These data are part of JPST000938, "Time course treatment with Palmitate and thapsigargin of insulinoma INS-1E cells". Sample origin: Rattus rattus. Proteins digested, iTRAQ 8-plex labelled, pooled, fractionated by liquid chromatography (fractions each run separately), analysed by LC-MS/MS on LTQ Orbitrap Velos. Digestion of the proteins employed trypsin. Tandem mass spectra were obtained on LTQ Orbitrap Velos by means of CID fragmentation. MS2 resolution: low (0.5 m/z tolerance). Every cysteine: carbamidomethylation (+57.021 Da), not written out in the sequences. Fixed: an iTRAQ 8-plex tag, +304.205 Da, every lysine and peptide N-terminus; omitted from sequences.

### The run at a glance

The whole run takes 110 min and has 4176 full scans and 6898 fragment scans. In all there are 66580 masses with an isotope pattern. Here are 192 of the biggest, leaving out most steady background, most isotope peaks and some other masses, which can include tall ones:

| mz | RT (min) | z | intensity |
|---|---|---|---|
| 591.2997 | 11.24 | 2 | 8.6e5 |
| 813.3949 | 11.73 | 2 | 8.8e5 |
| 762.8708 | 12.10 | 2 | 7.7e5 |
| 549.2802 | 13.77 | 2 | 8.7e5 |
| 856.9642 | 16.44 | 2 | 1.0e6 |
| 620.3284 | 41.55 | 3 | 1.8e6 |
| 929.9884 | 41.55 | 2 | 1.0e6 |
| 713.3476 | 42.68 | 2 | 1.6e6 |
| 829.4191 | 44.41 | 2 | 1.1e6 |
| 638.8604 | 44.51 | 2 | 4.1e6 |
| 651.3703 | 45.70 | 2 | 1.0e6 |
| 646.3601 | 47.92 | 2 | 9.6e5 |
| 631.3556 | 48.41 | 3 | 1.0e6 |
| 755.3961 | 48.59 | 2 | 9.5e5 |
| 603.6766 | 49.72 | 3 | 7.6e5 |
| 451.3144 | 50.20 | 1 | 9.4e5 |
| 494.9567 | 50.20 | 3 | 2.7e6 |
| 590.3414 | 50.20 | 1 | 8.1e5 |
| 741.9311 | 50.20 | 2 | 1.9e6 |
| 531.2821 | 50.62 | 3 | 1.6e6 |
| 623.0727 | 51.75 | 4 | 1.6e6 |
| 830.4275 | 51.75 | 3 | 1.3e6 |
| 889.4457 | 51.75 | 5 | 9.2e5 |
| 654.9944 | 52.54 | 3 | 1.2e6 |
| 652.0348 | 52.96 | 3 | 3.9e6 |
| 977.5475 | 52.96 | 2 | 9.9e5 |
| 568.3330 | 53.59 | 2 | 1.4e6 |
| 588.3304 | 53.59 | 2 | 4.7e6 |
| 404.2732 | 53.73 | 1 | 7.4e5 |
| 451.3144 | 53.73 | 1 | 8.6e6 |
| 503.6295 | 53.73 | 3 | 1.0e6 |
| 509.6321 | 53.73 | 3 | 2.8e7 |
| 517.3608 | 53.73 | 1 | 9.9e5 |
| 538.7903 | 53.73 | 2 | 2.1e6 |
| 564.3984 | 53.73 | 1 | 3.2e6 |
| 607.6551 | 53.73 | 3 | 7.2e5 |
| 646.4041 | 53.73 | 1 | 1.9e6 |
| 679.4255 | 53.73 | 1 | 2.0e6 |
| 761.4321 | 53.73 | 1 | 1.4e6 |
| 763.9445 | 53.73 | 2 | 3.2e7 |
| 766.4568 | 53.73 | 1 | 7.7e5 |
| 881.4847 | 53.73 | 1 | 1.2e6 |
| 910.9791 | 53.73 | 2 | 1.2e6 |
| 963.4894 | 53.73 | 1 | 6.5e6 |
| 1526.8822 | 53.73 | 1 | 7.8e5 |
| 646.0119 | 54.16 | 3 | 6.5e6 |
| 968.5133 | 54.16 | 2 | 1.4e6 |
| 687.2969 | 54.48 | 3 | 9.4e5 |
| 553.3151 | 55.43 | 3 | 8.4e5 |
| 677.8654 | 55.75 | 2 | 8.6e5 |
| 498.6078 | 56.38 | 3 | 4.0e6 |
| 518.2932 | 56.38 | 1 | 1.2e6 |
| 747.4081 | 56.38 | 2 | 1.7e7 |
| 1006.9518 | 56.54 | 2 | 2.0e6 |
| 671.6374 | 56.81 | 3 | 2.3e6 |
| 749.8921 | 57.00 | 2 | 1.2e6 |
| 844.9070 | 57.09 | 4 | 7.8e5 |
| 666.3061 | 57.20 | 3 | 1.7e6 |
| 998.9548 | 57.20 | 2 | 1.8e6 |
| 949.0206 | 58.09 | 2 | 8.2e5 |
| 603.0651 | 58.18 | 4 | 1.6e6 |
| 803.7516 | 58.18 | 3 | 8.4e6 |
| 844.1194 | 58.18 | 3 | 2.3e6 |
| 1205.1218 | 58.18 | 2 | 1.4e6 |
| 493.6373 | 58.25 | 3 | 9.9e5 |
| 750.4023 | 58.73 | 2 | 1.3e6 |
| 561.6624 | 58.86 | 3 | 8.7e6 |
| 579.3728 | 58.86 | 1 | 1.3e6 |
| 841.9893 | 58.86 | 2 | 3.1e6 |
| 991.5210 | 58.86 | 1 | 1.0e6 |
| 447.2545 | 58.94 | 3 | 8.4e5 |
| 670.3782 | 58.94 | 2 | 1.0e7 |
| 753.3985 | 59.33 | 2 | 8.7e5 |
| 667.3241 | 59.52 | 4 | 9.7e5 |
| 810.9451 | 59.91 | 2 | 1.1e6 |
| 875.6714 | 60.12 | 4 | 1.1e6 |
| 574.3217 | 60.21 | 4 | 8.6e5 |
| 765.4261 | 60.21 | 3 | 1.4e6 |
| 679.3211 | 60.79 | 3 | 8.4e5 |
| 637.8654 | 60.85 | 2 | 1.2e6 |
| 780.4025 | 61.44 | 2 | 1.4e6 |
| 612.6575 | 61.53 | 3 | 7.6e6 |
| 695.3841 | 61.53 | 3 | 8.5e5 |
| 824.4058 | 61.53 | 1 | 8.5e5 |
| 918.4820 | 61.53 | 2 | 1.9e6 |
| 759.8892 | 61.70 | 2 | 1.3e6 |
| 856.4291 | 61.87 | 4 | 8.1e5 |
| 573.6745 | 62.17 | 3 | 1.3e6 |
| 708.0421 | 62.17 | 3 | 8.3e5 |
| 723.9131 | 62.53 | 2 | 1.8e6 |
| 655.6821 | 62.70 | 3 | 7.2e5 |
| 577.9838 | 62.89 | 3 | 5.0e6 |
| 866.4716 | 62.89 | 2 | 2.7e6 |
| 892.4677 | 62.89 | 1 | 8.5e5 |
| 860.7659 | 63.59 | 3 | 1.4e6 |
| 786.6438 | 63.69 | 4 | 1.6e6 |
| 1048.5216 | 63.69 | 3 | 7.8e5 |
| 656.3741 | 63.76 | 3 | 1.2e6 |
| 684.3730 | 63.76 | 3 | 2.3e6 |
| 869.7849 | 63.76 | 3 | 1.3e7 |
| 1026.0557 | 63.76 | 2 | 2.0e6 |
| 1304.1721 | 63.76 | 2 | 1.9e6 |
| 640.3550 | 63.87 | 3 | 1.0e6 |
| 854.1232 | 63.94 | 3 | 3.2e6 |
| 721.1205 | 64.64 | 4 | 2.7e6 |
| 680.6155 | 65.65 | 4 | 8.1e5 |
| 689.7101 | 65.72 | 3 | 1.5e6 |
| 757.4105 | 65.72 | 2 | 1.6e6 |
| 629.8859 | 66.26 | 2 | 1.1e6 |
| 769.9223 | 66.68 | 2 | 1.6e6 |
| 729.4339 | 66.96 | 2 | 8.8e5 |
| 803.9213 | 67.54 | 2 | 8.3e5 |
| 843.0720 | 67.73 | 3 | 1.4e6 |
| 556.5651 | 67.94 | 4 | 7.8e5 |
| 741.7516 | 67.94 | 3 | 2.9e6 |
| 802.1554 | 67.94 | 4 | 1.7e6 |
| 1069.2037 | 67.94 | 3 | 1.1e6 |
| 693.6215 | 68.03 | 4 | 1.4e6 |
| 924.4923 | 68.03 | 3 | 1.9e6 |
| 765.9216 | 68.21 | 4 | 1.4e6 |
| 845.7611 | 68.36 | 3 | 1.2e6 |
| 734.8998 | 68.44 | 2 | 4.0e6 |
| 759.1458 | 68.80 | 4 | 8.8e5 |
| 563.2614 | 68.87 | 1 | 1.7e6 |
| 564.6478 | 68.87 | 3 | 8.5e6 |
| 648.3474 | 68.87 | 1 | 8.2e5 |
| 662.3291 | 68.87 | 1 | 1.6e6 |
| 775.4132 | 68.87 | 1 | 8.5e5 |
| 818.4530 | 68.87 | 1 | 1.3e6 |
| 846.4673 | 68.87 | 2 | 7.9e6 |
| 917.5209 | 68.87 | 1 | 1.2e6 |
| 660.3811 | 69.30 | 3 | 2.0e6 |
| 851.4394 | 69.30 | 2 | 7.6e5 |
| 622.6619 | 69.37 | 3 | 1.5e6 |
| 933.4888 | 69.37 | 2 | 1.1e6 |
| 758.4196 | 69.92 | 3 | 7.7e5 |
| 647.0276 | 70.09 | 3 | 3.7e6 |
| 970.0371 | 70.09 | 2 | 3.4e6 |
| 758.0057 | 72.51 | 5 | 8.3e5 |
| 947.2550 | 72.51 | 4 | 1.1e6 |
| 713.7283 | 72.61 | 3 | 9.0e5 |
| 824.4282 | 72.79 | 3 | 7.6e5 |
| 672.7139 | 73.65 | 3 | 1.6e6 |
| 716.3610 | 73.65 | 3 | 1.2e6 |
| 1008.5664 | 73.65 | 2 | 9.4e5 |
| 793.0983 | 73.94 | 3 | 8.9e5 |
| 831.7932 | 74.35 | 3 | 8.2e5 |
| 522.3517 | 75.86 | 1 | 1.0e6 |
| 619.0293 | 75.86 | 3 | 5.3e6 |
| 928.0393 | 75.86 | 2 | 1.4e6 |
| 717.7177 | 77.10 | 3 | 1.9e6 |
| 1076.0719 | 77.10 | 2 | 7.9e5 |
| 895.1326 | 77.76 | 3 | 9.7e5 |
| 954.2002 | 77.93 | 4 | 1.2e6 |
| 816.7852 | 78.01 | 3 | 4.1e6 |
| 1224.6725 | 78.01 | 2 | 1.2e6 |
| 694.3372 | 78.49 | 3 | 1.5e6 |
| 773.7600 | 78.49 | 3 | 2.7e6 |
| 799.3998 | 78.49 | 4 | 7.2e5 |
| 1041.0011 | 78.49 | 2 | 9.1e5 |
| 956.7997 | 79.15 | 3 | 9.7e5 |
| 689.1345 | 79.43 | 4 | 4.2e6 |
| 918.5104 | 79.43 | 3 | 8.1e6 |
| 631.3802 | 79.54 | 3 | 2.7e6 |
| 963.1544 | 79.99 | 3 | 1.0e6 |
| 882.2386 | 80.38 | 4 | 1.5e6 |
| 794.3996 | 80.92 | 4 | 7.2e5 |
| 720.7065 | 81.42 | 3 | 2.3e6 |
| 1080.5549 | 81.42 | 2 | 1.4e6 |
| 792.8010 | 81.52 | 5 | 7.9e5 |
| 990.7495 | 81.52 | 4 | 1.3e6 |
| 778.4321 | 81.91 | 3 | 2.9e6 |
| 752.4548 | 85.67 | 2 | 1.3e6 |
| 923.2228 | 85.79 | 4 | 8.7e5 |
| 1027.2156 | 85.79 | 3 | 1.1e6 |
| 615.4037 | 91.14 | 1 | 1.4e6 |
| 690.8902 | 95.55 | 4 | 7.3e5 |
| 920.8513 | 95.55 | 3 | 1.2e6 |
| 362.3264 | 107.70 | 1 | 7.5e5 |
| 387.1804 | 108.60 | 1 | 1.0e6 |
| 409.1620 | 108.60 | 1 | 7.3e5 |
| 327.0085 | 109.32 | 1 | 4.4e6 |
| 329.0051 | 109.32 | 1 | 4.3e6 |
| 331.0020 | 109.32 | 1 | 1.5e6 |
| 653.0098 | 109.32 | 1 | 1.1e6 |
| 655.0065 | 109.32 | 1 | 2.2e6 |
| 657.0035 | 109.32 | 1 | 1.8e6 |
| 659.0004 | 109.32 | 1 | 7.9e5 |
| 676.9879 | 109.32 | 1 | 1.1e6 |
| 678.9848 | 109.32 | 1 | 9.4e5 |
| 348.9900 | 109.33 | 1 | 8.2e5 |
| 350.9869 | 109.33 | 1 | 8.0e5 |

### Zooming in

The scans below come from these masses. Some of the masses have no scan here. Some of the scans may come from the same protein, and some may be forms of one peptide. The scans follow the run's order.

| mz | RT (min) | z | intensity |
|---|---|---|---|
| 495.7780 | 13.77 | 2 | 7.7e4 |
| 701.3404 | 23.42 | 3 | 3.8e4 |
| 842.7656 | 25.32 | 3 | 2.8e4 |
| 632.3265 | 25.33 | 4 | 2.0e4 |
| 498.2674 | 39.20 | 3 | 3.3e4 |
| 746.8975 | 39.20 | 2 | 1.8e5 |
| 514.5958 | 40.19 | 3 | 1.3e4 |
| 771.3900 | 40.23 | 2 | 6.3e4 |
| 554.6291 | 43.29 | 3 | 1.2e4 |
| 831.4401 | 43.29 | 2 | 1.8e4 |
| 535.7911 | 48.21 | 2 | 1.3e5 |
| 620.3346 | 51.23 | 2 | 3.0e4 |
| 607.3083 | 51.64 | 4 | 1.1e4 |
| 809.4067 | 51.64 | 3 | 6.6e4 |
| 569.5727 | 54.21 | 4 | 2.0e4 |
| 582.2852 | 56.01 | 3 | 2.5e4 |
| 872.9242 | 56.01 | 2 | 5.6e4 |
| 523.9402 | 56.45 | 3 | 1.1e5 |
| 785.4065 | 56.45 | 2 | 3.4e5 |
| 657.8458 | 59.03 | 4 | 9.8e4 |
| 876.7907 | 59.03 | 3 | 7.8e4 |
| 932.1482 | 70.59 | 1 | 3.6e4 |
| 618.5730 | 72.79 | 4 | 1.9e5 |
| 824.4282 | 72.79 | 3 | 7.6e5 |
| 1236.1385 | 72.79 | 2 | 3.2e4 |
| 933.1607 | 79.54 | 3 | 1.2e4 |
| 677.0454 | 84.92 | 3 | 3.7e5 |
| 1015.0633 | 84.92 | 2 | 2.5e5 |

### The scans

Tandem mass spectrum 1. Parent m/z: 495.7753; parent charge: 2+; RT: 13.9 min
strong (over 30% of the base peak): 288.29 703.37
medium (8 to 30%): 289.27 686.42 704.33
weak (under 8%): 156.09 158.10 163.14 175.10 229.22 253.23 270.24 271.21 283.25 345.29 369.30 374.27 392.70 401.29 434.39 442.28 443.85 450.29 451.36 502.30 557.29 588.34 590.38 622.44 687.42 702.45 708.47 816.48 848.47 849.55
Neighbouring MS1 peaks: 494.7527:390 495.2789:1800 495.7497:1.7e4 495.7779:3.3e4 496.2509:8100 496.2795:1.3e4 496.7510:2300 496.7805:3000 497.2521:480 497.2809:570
Peptide call: unassigned

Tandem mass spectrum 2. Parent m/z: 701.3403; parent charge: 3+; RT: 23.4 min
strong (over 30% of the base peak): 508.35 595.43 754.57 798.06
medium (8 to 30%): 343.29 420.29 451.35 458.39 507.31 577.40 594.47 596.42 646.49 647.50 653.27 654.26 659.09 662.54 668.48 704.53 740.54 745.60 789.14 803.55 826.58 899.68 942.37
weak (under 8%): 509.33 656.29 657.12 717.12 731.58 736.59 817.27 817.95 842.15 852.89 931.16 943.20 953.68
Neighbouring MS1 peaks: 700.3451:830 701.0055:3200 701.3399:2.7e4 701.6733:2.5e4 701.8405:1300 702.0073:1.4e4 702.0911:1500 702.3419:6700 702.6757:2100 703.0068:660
Peptide call: DSSHSEDSEGTTNK, 99%
From: Photoreceptor cilium actin regulator (Pcare, D3ZS67, Rattus norvegicus)
Labelled peaks:
| m/z | ion |
|---|---|
| 420.29 | b1 |
| 451.35 | y1 |
| 507.31 | b2 |
| 594.47 | b3 |
| 668.48 | b10(2+) |
| 731.58 | b4 |
| 754.57 | y11(2+) |
| 798.06 | y12(2+) |
| 826.58 | b13(2+) |
| 842.15 | y13(2+) |
| 953.68 | y6 |

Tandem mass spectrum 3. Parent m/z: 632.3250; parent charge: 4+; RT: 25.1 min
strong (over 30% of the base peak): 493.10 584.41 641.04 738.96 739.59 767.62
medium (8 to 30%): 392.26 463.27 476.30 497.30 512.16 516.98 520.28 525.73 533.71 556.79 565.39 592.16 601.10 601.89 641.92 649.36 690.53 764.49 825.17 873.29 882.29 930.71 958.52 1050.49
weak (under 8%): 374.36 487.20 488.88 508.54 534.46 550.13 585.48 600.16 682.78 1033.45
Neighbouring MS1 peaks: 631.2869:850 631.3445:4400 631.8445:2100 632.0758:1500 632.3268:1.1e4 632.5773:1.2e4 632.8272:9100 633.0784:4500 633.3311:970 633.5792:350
Peptide call: SAGEDNDGPVLTDEQKSR, 99%
From: ADP-ribosylation factor-like protein 6-interacting protein 4 (Arl6ip4, Q4V8I5, Rattus norvegicus)
Labelled peaks:
| m/z | ion |
|---|---|
| 392.26 | b1 |
| 463.27 | b2 |
| 476.30 | y5(2+) |
| 493.10 | y10(3+) |
| 512.16 | y11(3+) |
| 520.28 | b3 |
| 533.71 | y6(2+) |
| 565.39 | b9-H2O(2+) |
| 584.41 | y7(2+) |
| 641.04 | y8(2+) |
| 649.36 | b4 |
| 690.53 | y9(2+) |
| 738.96 | y10(2+) |
| 764.49 | b5 |
| 767.62 | y11(2+) |
| 825.17 | y12(2+) |
| 882.29 | y13(2+) |
| 930.71 | y14-H2O(2+) |
| 1033.45 | b8-NH3 |
| 1050.49 | b8 |

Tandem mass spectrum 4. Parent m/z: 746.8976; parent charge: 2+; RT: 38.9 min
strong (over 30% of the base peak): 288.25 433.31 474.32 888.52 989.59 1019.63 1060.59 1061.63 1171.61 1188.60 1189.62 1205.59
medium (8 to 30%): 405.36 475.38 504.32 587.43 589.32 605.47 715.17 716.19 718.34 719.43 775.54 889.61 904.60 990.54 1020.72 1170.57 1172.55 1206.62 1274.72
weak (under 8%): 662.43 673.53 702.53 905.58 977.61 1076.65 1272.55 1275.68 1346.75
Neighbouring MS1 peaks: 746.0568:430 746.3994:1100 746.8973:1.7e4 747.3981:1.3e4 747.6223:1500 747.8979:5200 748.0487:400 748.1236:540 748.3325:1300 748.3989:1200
Peptide call: QATGIEDGELR, 99%
From: a variant or close relative of Cullin-4A (Cul4a, B2RYJ3, Rattus norvegicus)
Labelled peaks:
| m/z | ion |
|---|---|
| 288.25 | y2 |
| 405.36 | a1 |
| 433.31 | b1 |
| 474.32 | y4 |
| 475.38 | y4+i |
| 504.32 | b2 |
| 587.43 | b3-H2O |
| 589.32 | y5 |
| 605.47 | b3 |
| 662.43 | b4 |
| 718.34 | y6 |
| 775.54 | b5 |
| 888.52 | y8 |
| 889.61 | y8+i |
| 904.60 | b6 |
| 905.58 | b6+i |
| 989.59 | y9 |
| 990.54 | y9+i |
| 1019.63 | b7 |
| 1020.72 | b7+i |
| 1060.59 | y10 |
| 1061.63 | y10+i |
| 1076.65 | b8 |
| 1188.60 | b9-NH3 |
| 1189.62 | b9-NH3+i |
| 1205.59 | b9 |
| 1206.62 | b9+i |

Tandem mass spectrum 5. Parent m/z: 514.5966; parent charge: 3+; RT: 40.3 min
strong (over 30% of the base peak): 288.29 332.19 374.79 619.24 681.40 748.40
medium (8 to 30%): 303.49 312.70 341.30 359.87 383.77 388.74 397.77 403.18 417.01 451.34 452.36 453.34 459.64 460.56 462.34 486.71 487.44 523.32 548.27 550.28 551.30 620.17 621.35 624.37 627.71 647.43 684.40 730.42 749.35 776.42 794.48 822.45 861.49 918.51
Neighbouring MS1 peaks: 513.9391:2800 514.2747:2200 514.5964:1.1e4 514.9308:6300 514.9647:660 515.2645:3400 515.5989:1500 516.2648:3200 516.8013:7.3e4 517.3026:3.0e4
Peptide call: M[Oxidation]ATGIEDSELR, 99%
From: Cullin-4A (Cul4a, B2RYJ3, Rattus norvegicus)
Labelled peaks:
| m/z | ion |
|---|---|
| 288.29 | y2 |
| 374.79 | y6(2+) |
| 388.74 | b5-H2O(2+) |
| 397.77 | b5(2+) |
| 452.36 | b1 |
| 459.64 | y8(2+) |
| 462.34 | b6(2+) |
| 523.32 | b2 |
| 619.24 | y5 or b9-H2O(2+) |
| 624.37 | b3 |
| 681.40 | b4 |
| 684.40 | b10(2+) |
| 730.42 | y6-H2O |
| 748.40 | y6 |
| 749.35 | y6+i |
| 794.48 | b5 |
| 861.49 | y7 |
| 918.51 | y8 |

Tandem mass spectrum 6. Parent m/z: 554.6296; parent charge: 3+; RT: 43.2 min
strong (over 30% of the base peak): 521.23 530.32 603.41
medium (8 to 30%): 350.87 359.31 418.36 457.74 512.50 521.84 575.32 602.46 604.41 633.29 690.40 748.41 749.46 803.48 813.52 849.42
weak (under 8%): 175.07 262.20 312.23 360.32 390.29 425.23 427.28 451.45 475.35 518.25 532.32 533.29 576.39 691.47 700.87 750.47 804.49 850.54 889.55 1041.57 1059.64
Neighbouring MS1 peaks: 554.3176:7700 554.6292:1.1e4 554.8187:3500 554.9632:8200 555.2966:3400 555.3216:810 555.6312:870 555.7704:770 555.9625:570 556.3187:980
Peptide call: GLGAPLTDDQQSR, 99%
From: TRIO and F-actin binding protein (Triobp, A0ABK0LC42, Rattus norvegicus)
Labelled peaks:
| m/z | ion |
|---|---|
| 175.07 | y1 |
| 262.20 | y2 |
| 350.87 | b5(2+) |
| 390.29 | y3 |
| 425.23 | y7(2+) |
| 457.74 | b7(2+) |
| 475.35 | b2 |
| 518.25 | y4 |
| 521.23 | y9-H2O(2+) |
| 530.32 | y9(2+) |
| 532.32 | b3 |
| 575.32 | a4 |
| 603.41 | b4 |
| 604.41 | b4+i |
| 633.29 | y5 |
| 700.87 | b11(2+) |
| 748.41 | y6 |
| 813.52 | b6 |
| 849.42 | y7 |
| 850.54 | y7+i |
| 1041.57 | y9-H2O |
| 1059.64 | y9 |

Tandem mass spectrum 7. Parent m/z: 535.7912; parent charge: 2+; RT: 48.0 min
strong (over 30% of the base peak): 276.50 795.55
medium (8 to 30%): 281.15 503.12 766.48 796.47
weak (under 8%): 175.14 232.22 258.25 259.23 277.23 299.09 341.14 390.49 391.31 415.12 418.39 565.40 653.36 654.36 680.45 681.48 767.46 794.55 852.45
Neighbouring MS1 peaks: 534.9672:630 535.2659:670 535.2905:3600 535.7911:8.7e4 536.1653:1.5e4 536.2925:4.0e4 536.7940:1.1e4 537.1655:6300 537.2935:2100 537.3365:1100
Peptide call: SSSSAATR, 75%
From: Vasopressin V1b receptor (Avpr1b, G3V6U8, Rattus norvegicus), if the peptide is right
Labelled peaks:
| m/z | ion |
|---|---|
| 175.14 | y1 |
| 259.23 | y2-NH3 |
| 276.50 | y2 |
| 418.39 | y4 |
| 653.36 | b4 |
| 654.36 | b4+i |
| 795.55 | b6 |
| 796.47 | b6+i |

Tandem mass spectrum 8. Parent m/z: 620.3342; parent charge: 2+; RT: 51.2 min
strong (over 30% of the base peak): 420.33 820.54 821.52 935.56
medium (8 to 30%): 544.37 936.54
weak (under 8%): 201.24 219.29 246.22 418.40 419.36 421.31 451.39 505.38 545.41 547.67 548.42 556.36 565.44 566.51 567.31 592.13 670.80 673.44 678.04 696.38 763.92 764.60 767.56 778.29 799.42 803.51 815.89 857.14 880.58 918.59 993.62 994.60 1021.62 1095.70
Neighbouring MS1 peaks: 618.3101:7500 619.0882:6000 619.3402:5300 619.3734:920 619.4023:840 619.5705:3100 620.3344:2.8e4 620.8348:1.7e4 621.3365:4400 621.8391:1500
Peptide call: N[Deamidated]FEALNAR, 99%
From: Chromodomain-helicase-DNA-binding protein 4 (Chd4, E9PU01, Rattus norvegicus)
Labelled peaks:
| m/z | ion |
|---|---|
| 246.22 | y2 |
| 420.33 | b1 |
| 421.31 | b1+i |
| 544.37 | y5 |
| 545.41 | y5+i |
| 567.31 | b2 |
| 673.44 | y6 |
| 696.38 | b3 |
| 767.56 | b4 |
| 803.51 | y7-NH3 |
| 820.54 | y7 |
| 821.52 | y7+i |
| 880.58 | b5 |
| 994.60 | b6 |

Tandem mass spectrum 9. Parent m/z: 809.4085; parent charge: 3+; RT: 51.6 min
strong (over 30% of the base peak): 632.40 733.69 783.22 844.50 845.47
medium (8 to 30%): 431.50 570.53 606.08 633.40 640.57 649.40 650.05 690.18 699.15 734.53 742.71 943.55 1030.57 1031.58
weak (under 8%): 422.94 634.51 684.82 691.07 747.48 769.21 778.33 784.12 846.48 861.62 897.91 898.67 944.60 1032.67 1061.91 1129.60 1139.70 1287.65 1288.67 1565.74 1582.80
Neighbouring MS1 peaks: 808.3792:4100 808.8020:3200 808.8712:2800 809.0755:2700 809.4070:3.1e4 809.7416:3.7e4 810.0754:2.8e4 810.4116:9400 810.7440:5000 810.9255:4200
Peptide call: ALRTDYN[Deamidated]ASVSVPDSSGPER, 95%
From: Heterogeneous nuclear ribonucleoprotein K (Hnrnpk, P61980, Rattus norvegicus)
Labelled peaks:
| m/z | ion |
|---|---|
| 422.94 | y8(2+) |
| 431.50 | b5(2+) |
| 570.53 | b7(2+) |
| 606.08 | b8(2+) |
| 632.40 | y6 |
| 633.40 | y6+i |
| 640.57 | b9-H2O(2+) |
| 649.40 | b9(2+) |
| 690.18 | b10-H2O(2+) |
| 699.15 | b10(2+) |
| 733.69 | b11-H2O(2+) |
| 742.71 | b11(2+) |
| 747.48 | y7 |
| 783.22 | y15(2+) or b12-H2O(2+) |
| 844.50 | y8 |
| 845.47 | y8+i |
| 861.62 | b5 |
| 897.91 | b14(2+) |
| 943.55 | y9 |
| 944.60 | y9+i |
| 1030.57 | y10 |
| 1031.58 | y10+i |
| 1129.60 | y11 |
| 1139.70 | b7 |
| 1287.65 | y13 |
| 1288.67 | y13+i |
| 1565.74 | y15 |
| 1582.80 | b12 |

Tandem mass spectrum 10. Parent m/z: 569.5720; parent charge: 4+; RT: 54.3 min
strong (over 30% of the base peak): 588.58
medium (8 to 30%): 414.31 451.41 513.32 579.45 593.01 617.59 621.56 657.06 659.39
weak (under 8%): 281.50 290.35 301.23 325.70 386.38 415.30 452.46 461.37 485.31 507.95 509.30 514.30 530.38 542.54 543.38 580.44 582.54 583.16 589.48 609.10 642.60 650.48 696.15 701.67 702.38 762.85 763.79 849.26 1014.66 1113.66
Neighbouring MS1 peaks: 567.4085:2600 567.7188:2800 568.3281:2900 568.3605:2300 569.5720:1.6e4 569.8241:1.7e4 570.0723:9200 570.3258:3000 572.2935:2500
Peptide call: no reliable match

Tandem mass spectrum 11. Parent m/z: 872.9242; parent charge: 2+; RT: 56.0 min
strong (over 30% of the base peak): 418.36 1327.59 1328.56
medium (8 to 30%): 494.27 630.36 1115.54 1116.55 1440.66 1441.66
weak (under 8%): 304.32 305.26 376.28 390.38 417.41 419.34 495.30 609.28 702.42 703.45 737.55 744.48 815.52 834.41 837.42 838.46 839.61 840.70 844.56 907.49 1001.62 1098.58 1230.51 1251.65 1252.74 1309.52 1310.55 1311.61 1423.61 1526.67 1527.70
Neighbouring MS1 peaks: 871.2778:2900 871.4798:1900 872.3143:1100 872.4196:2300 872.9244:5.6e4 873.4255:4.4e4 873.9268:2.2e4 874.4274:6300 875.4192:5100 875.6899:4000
Peptide call: LPDNYTQDTW[Dioxidation]R, 85%
From: Cullin-4A (Cul4a, B2RYJ3, Rattus norvegicus)
Labelled peaks:
| m/z | ion |
|---|---|
| 390.38 | a1 |
| 418.36 | b1 |
| 419.34 | b1+i |
| 494.27 | y3 |
| 495.30 | y3+i |
| 609.28 | y4 |
| 630.36 | b3 |
| 744.48 | b4 |
| 838.46 | y6 |
| 839.61 | y6+i |
| 907.49 | b5 |
| 1001.62 | y7 |
| 1115.54 | y8 |
| 1116.55 | y8+i |
| 1230.51 | y9 |
| 1251.65 | b8 |
| 1252.74 | b8+i |
| 1309.52 | y10-H2O |
| 1310.55 | y10-NH3 |
| 1311.61 | y10-NH3+i |
| 1327.59 | y10 |
| 1328.56 | y10+i |

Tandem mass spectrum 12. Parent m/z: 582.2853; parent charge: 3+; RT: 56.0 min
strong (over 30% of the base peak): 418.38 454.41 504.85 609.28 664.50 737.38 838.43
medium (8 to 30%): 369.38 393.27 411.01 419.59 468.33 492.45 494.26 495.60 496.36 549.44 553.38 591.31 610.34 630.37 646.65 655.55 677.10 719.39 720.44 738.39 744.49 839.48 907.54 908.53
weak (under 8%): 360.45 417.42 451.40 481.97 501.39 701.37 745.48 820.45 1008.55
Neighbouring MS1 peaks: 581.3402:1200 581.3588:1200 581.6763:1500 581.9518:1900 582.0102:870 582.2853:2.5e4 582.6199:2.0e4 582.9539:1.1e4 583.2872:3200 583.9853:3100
The same neutral mass as scan 11, at another charge and at about the same time. Recurring here: that scan's b1, b3, b4, b5, y3, y4 and y6.
Peptide call: LPDNYTQDTW[Dioxidation]R, 85%
From: Cullin-4A (Cul4a, B2RYJ3, Rattus norvegicus)
Labelled peaks:
| m/z | ion |
|---|---|
| 360.45 | y5-H2O(2+) |
| 369.38 | y5(2+) |
| 393.27 | y2 |
| 418.38 | b1 |
| 454.41 | b5(2+) |
| 492.45 | y7-H2O(2+) |
| 494.26 | y3 |
| 501.39 | y7(2+) |
| 504.85 | b6(2+) |
| 549.44 | y8-H2O(2+) |
| 591.31 | y4-H2O |
| 609.28 | y4 |
| 610.34 | y4+i |
| 630.37 | b3 |
| 655.55 | y10-H2O(2+) |
| 664.50 | y10(2+) |
| 677.10 | b9(2+) |
| 719.39 | y5-H2O |
| 737.38 | y5 |
| 738.39 | y5+i |
| 744.49 | b4 |
| 745.48 | b4+i |
| 820.45 | y6-H2O |
| 838.43 | y6 |
| 839.48 | y6+i |
| 907.54 | b5 |
| 908.53 | b5+i |
| 1008.55 | b6 |

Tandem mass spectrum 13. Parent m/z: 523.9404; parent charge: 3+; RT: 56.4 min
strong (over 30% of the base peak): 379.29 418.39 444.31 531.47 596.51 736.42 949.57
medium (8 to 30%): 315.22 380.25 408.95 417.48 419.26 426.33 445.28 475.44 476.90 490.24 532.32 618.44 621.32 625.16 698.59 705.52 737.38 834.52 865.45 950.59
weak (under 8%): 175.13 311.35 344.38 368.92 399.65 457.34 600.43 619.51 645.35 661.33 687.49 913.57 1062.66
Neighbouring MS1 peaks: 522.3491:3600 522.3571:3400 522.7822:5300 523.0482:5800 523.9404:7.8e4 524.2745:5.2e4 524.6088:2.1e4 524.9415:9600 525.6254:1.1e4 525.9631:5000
Peptide call: LLSSEDIEGM[Oxidation]R, 99%
From: Methionine aminopeptidase (Metap1, D3ZE72, Rattus norvegicus)
Labelled peaks:
| m/z | ion |
|---|---|
| 175.13 | y1 |
| 311.35 | y5(2+) |
| 368.92 | y6(2+) |
| 379.29 | y3 |
| 380.25 | y3+i |
| 408.95 | b5-H2O(2+) |
| 418.39 | b1 |
| 419.26 | b1+i |
| 475.44 | b6(2+) |
| 476.90 | y8(2+) |
| 490.24 | y4-H2O |
| 531.47 | b2 |
| 532.32 | b2+i |
| 596.51 | b8(2+) |
| 600.43 | b3-H2O |
| 618.44 | b3 |
| 619.51 | b3+i |
| 621.32 | y5 |
| 625.16 | b9(2+) |
| 687.49 | b4-H2O |
| 698.59 | b10(2+) |
| 705.52 | b4 |
| 736.42 | y6 |
| 737.38 | y6+i |
| 834.52 | b5 |
| 865.45 | y7 |
| 949.57 | b6 |
| 950.59 | b6+i |
| 1062.66 | b7 |

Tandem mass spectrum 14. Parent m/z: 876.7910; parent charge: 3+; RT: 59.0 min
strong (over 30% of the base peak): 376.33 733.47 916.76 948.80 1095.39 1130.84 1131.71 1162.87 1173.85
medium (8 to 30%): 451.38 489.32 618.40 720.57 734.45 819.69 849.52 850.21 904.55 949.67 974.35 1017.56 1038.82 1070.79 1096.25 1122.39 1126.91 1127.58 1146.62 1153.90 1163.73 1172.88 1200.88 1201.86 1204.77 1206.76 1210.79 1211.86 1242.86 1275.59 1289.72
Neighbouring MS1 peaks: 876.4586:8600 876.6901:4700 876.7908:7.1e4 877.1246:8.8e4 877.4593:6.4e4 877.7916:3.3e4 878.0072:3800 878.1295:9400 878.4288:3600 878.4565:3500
Peptide call: AIEDGNLEEM[Oxidation]EEEVRLK, 99%
From: a variant or close relative of SWI/SNF-related matrix-associated actin-dependent regulator of chromatin subfamily A member 4 (Smarca4, Q8K1P7, Rattus norvegicus)
Labelled peaks:
| m/z | ion |
|---|---|
| 376.33 | b1 |
| 451.38 | y1 |
| 489.32 | b2 |
| 618.40 | b3 |
| 720.57 | y3 |
| 733.47 | b4 |
| 734.45 | b4+i |
| 819.69 | y4 |
| 904.55 | b6 |
| 948.80 | y13(2+) or y5 |
| 1017.56 | b7 |
| 1070.79 | y15(2+) |
| 1146.62 | b8 |
| 1206.76 | y7 |
| 1275.59 | b9 |

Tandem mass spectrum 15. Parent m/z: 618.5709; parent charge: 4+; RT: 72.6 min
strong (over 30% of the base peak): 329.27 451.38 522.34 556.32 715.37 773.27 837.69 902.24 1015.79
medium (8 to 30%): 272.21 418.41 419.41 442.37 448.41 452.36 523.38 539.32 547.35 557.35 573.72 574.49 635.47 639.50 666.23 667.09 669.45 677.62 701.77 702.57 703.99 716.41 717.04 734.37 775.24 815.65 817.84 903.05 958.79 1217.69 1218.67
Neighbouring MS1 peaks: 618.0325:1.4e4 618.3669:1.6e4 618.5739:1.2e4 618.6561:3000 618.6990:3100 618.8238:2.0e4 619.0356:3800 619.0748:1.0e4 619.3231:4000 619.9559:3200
Peptide call: IEYDAYRTDLEELNLGPR, 99%
From: Arfaptin-1 (Arfip1, Q9JHU5, Rattus norvegicus)
Labelled peaks:
| m/z | ion |
|---|---|
| 272.21 | y2 |
| 329.27 | y3 |
| 418.41 | b1 |
| 419.41 | b1+i |
| 442.37 | y4 |
| 539.32 | y5-NH3 |
| 547.35 | b2 |
| 556.32 | y5 |
| 557.35 | y5+i |
| 669.45 | y6 |
| 773.27 | b10(2+) |
| 837.69 | b11(2+) |
| 902.24 | b12(2+) |
| 958.79 | b13(2+) |
| 1015.79 | b14(2+) |

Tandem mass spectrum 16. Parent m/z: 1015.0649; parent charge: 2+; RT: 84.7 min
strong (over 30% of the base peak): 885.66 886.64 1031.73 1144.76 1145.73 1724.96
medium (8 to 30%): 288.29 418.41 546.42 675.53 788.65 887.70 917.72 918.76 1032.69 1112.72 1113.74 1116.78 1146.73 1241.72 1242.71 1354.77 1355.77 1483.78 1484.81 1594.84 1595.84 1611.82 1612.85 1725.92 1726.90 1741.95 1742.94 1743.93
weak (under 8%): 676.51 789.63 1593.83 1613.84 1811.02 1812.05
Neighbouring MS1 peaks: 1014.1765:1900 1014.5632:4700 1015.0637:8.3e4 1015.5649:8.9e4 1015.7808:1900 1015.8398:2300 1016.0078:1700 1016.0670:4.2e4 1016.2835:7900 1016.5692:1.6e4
Peptide call: IQELENLPGSLAGDLR, 99%
From: SWI/SNF-related matrix-associated actin-dependent regulator of chromatin subfamily A member 4 (Smarca4, Q8K1P7, Rattus norvegicus)
Labelled peaks:
| m/z | ion |
|---|---|
| 288.29 | y2 |
| 418.41 | b1 |
| 546.42 | b2 |
| 675.53 | b3 |
| 676.51 | b3+i |
| 788.65 | b4 or y8 |
| 885.66 | y9 |
| 886.64 | y9+i |
| 917.72 | b5 |
| 918.76 | b5+i |
| 1031.73 | b6 |
| 1032.69 | b6+i |
| 1112.72 | y11 |
| 1113.74 | y11+i |
| 1116.78 | a7 |
| 1144.76 | b7 |
| 1145.73 | b7+i |
| 1241.72 | y12 or b8 |
| 1354.77 | y13 |
| 1355.77 | y13+i |
| 1483.78 | y14 |
| 1484.81 | y14+i |
| 1593.83 | y15-H2O |
| 1594.84 | y15-NH3 |
| 1595.84 | y15-NH3+i |
| 1611.82 | y15 |
| 1612.85 | y15+i |
| 1724.96 | b14-NH3 |
| 1725.92 | b14-NH3+i |
| 1741.95 | b14 |
| 1742.94 | b14+i |

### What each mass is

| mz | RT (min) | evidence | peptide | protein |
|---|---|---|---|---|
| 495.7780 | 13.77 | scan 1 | unknown | - |
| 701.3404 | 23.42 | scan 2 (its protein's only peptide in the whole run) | DSSHSEDSEGTTNK | Pcare (rests on one peptide) |
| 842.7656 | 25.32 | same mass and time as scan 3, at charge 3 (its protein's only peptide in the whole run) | SAGEDNDGPVLTDEQKSR | Arl6ip4 (rests on one peptide) |
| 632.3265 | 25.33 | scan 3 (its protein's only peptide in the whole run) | SAGEDNDGPVLTDEQKSR | Arl6ip4 (rests on one peptide) |
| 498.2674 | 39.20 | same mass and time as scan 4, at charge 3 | QATGIEDGELR | a variant or close relative of Cul4a |
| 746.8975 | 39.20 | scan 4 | QATGIEDGELR | a variant or close relative of Cul4a |
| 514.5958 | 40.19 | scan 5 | M[Oxidation]ATGIEDSELR | Cul4a |
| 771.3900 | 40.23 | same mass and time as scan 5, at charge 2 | M[Oxidation]ATGIEDSELR | Cul4a |
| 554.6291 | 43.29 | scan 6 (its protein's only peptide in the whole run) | GLGAPLTDDQQSR | Triobp (rests on one peptide) |
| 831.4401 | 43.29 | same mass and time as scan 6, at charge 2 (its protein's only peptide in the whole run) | GLGAPLTDDQQSR | Triobp (rests on one peptide) |
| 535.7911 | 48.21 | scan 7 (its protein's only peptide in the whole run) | SSSSAATR (uncertain) | Avpr1b, if the peptide is right (rests on one peptide) |
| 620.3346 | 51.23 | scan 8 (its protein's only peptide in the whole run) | N[Deamidated]FEALNAR | Chd4 (rests on one peptide) |
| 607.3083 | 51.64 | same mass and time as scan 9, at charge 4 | ALRTDYN[Deamidated]ASVSVPDSSGPER | Hnrnpk |
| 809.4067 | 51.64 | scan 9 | ALRTDYN[Deamidated]ASVSVPDSSGPER | Hnrnpk |
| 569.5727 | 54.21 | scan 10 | unknown | - |
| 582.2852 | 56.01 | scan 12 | LPDNYTQDTW[Dioxidation]R | Cul4a |
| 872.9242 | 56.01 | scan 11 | LPDNYTQDTW[Dioxidation]R | Cul4a |
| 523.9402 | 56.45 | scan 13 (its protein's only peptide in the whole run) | LLSSEDIEGM[Oxidation]R | Metap1 (rests on one peptide) |
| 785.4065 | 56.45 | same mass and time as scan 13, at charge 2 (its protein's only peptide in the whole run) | LLSSEDIEGM[Oxidation]R | Metap1 (rests on one peptide) |
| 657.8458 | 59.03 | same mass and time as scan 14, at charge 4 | AIEDGNLEEM[Oxidation]EEEVRLK | a variant or close relative of Smarca4 |
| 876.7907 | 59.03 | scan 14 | AIEDGNLEEM[Oxidation]EEEVRLK | a variant or close relative of Smarca4 |
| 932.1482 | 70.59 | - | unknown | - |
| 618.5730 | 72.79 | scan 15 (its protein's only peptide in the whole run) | IEYDAYRTDLEELNLGPR | Arfip1 (rests on one peptide) |
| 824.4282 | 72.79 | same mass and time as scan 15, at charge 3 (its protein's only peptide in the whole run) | IEYDAYRTDLEELNLGPR | Arfip1 (rests on one peptide) |
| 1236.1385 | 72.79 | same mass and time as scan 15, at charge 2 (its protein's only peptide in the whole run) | IEYDAYRTDLEELNLGPR | Arfip1 (rests on one peptide) |
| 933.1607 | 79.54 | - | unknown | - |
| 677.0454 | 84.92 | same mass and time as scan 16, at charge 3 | IQELENLPGSLAGDLR | Smarca4 |
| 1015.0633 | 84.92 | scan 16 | IQELENLPGSLAGDLR | Smarca4 |

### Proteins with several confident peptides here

- Scans 4, 5, 11 and 12: 3 peptides of Cullin-4A (Cul4a, B2RYJ3, Rattus norvegicus) or of its close relatives.
- Scans 14 and 16: 2 peptides of SWI/SNF-related matrix-associated actin-dependent regulator of chromatin subfamily A member 4 (Smarca4, Q8K1P7, Rattus norvegicus) or of its close relatives.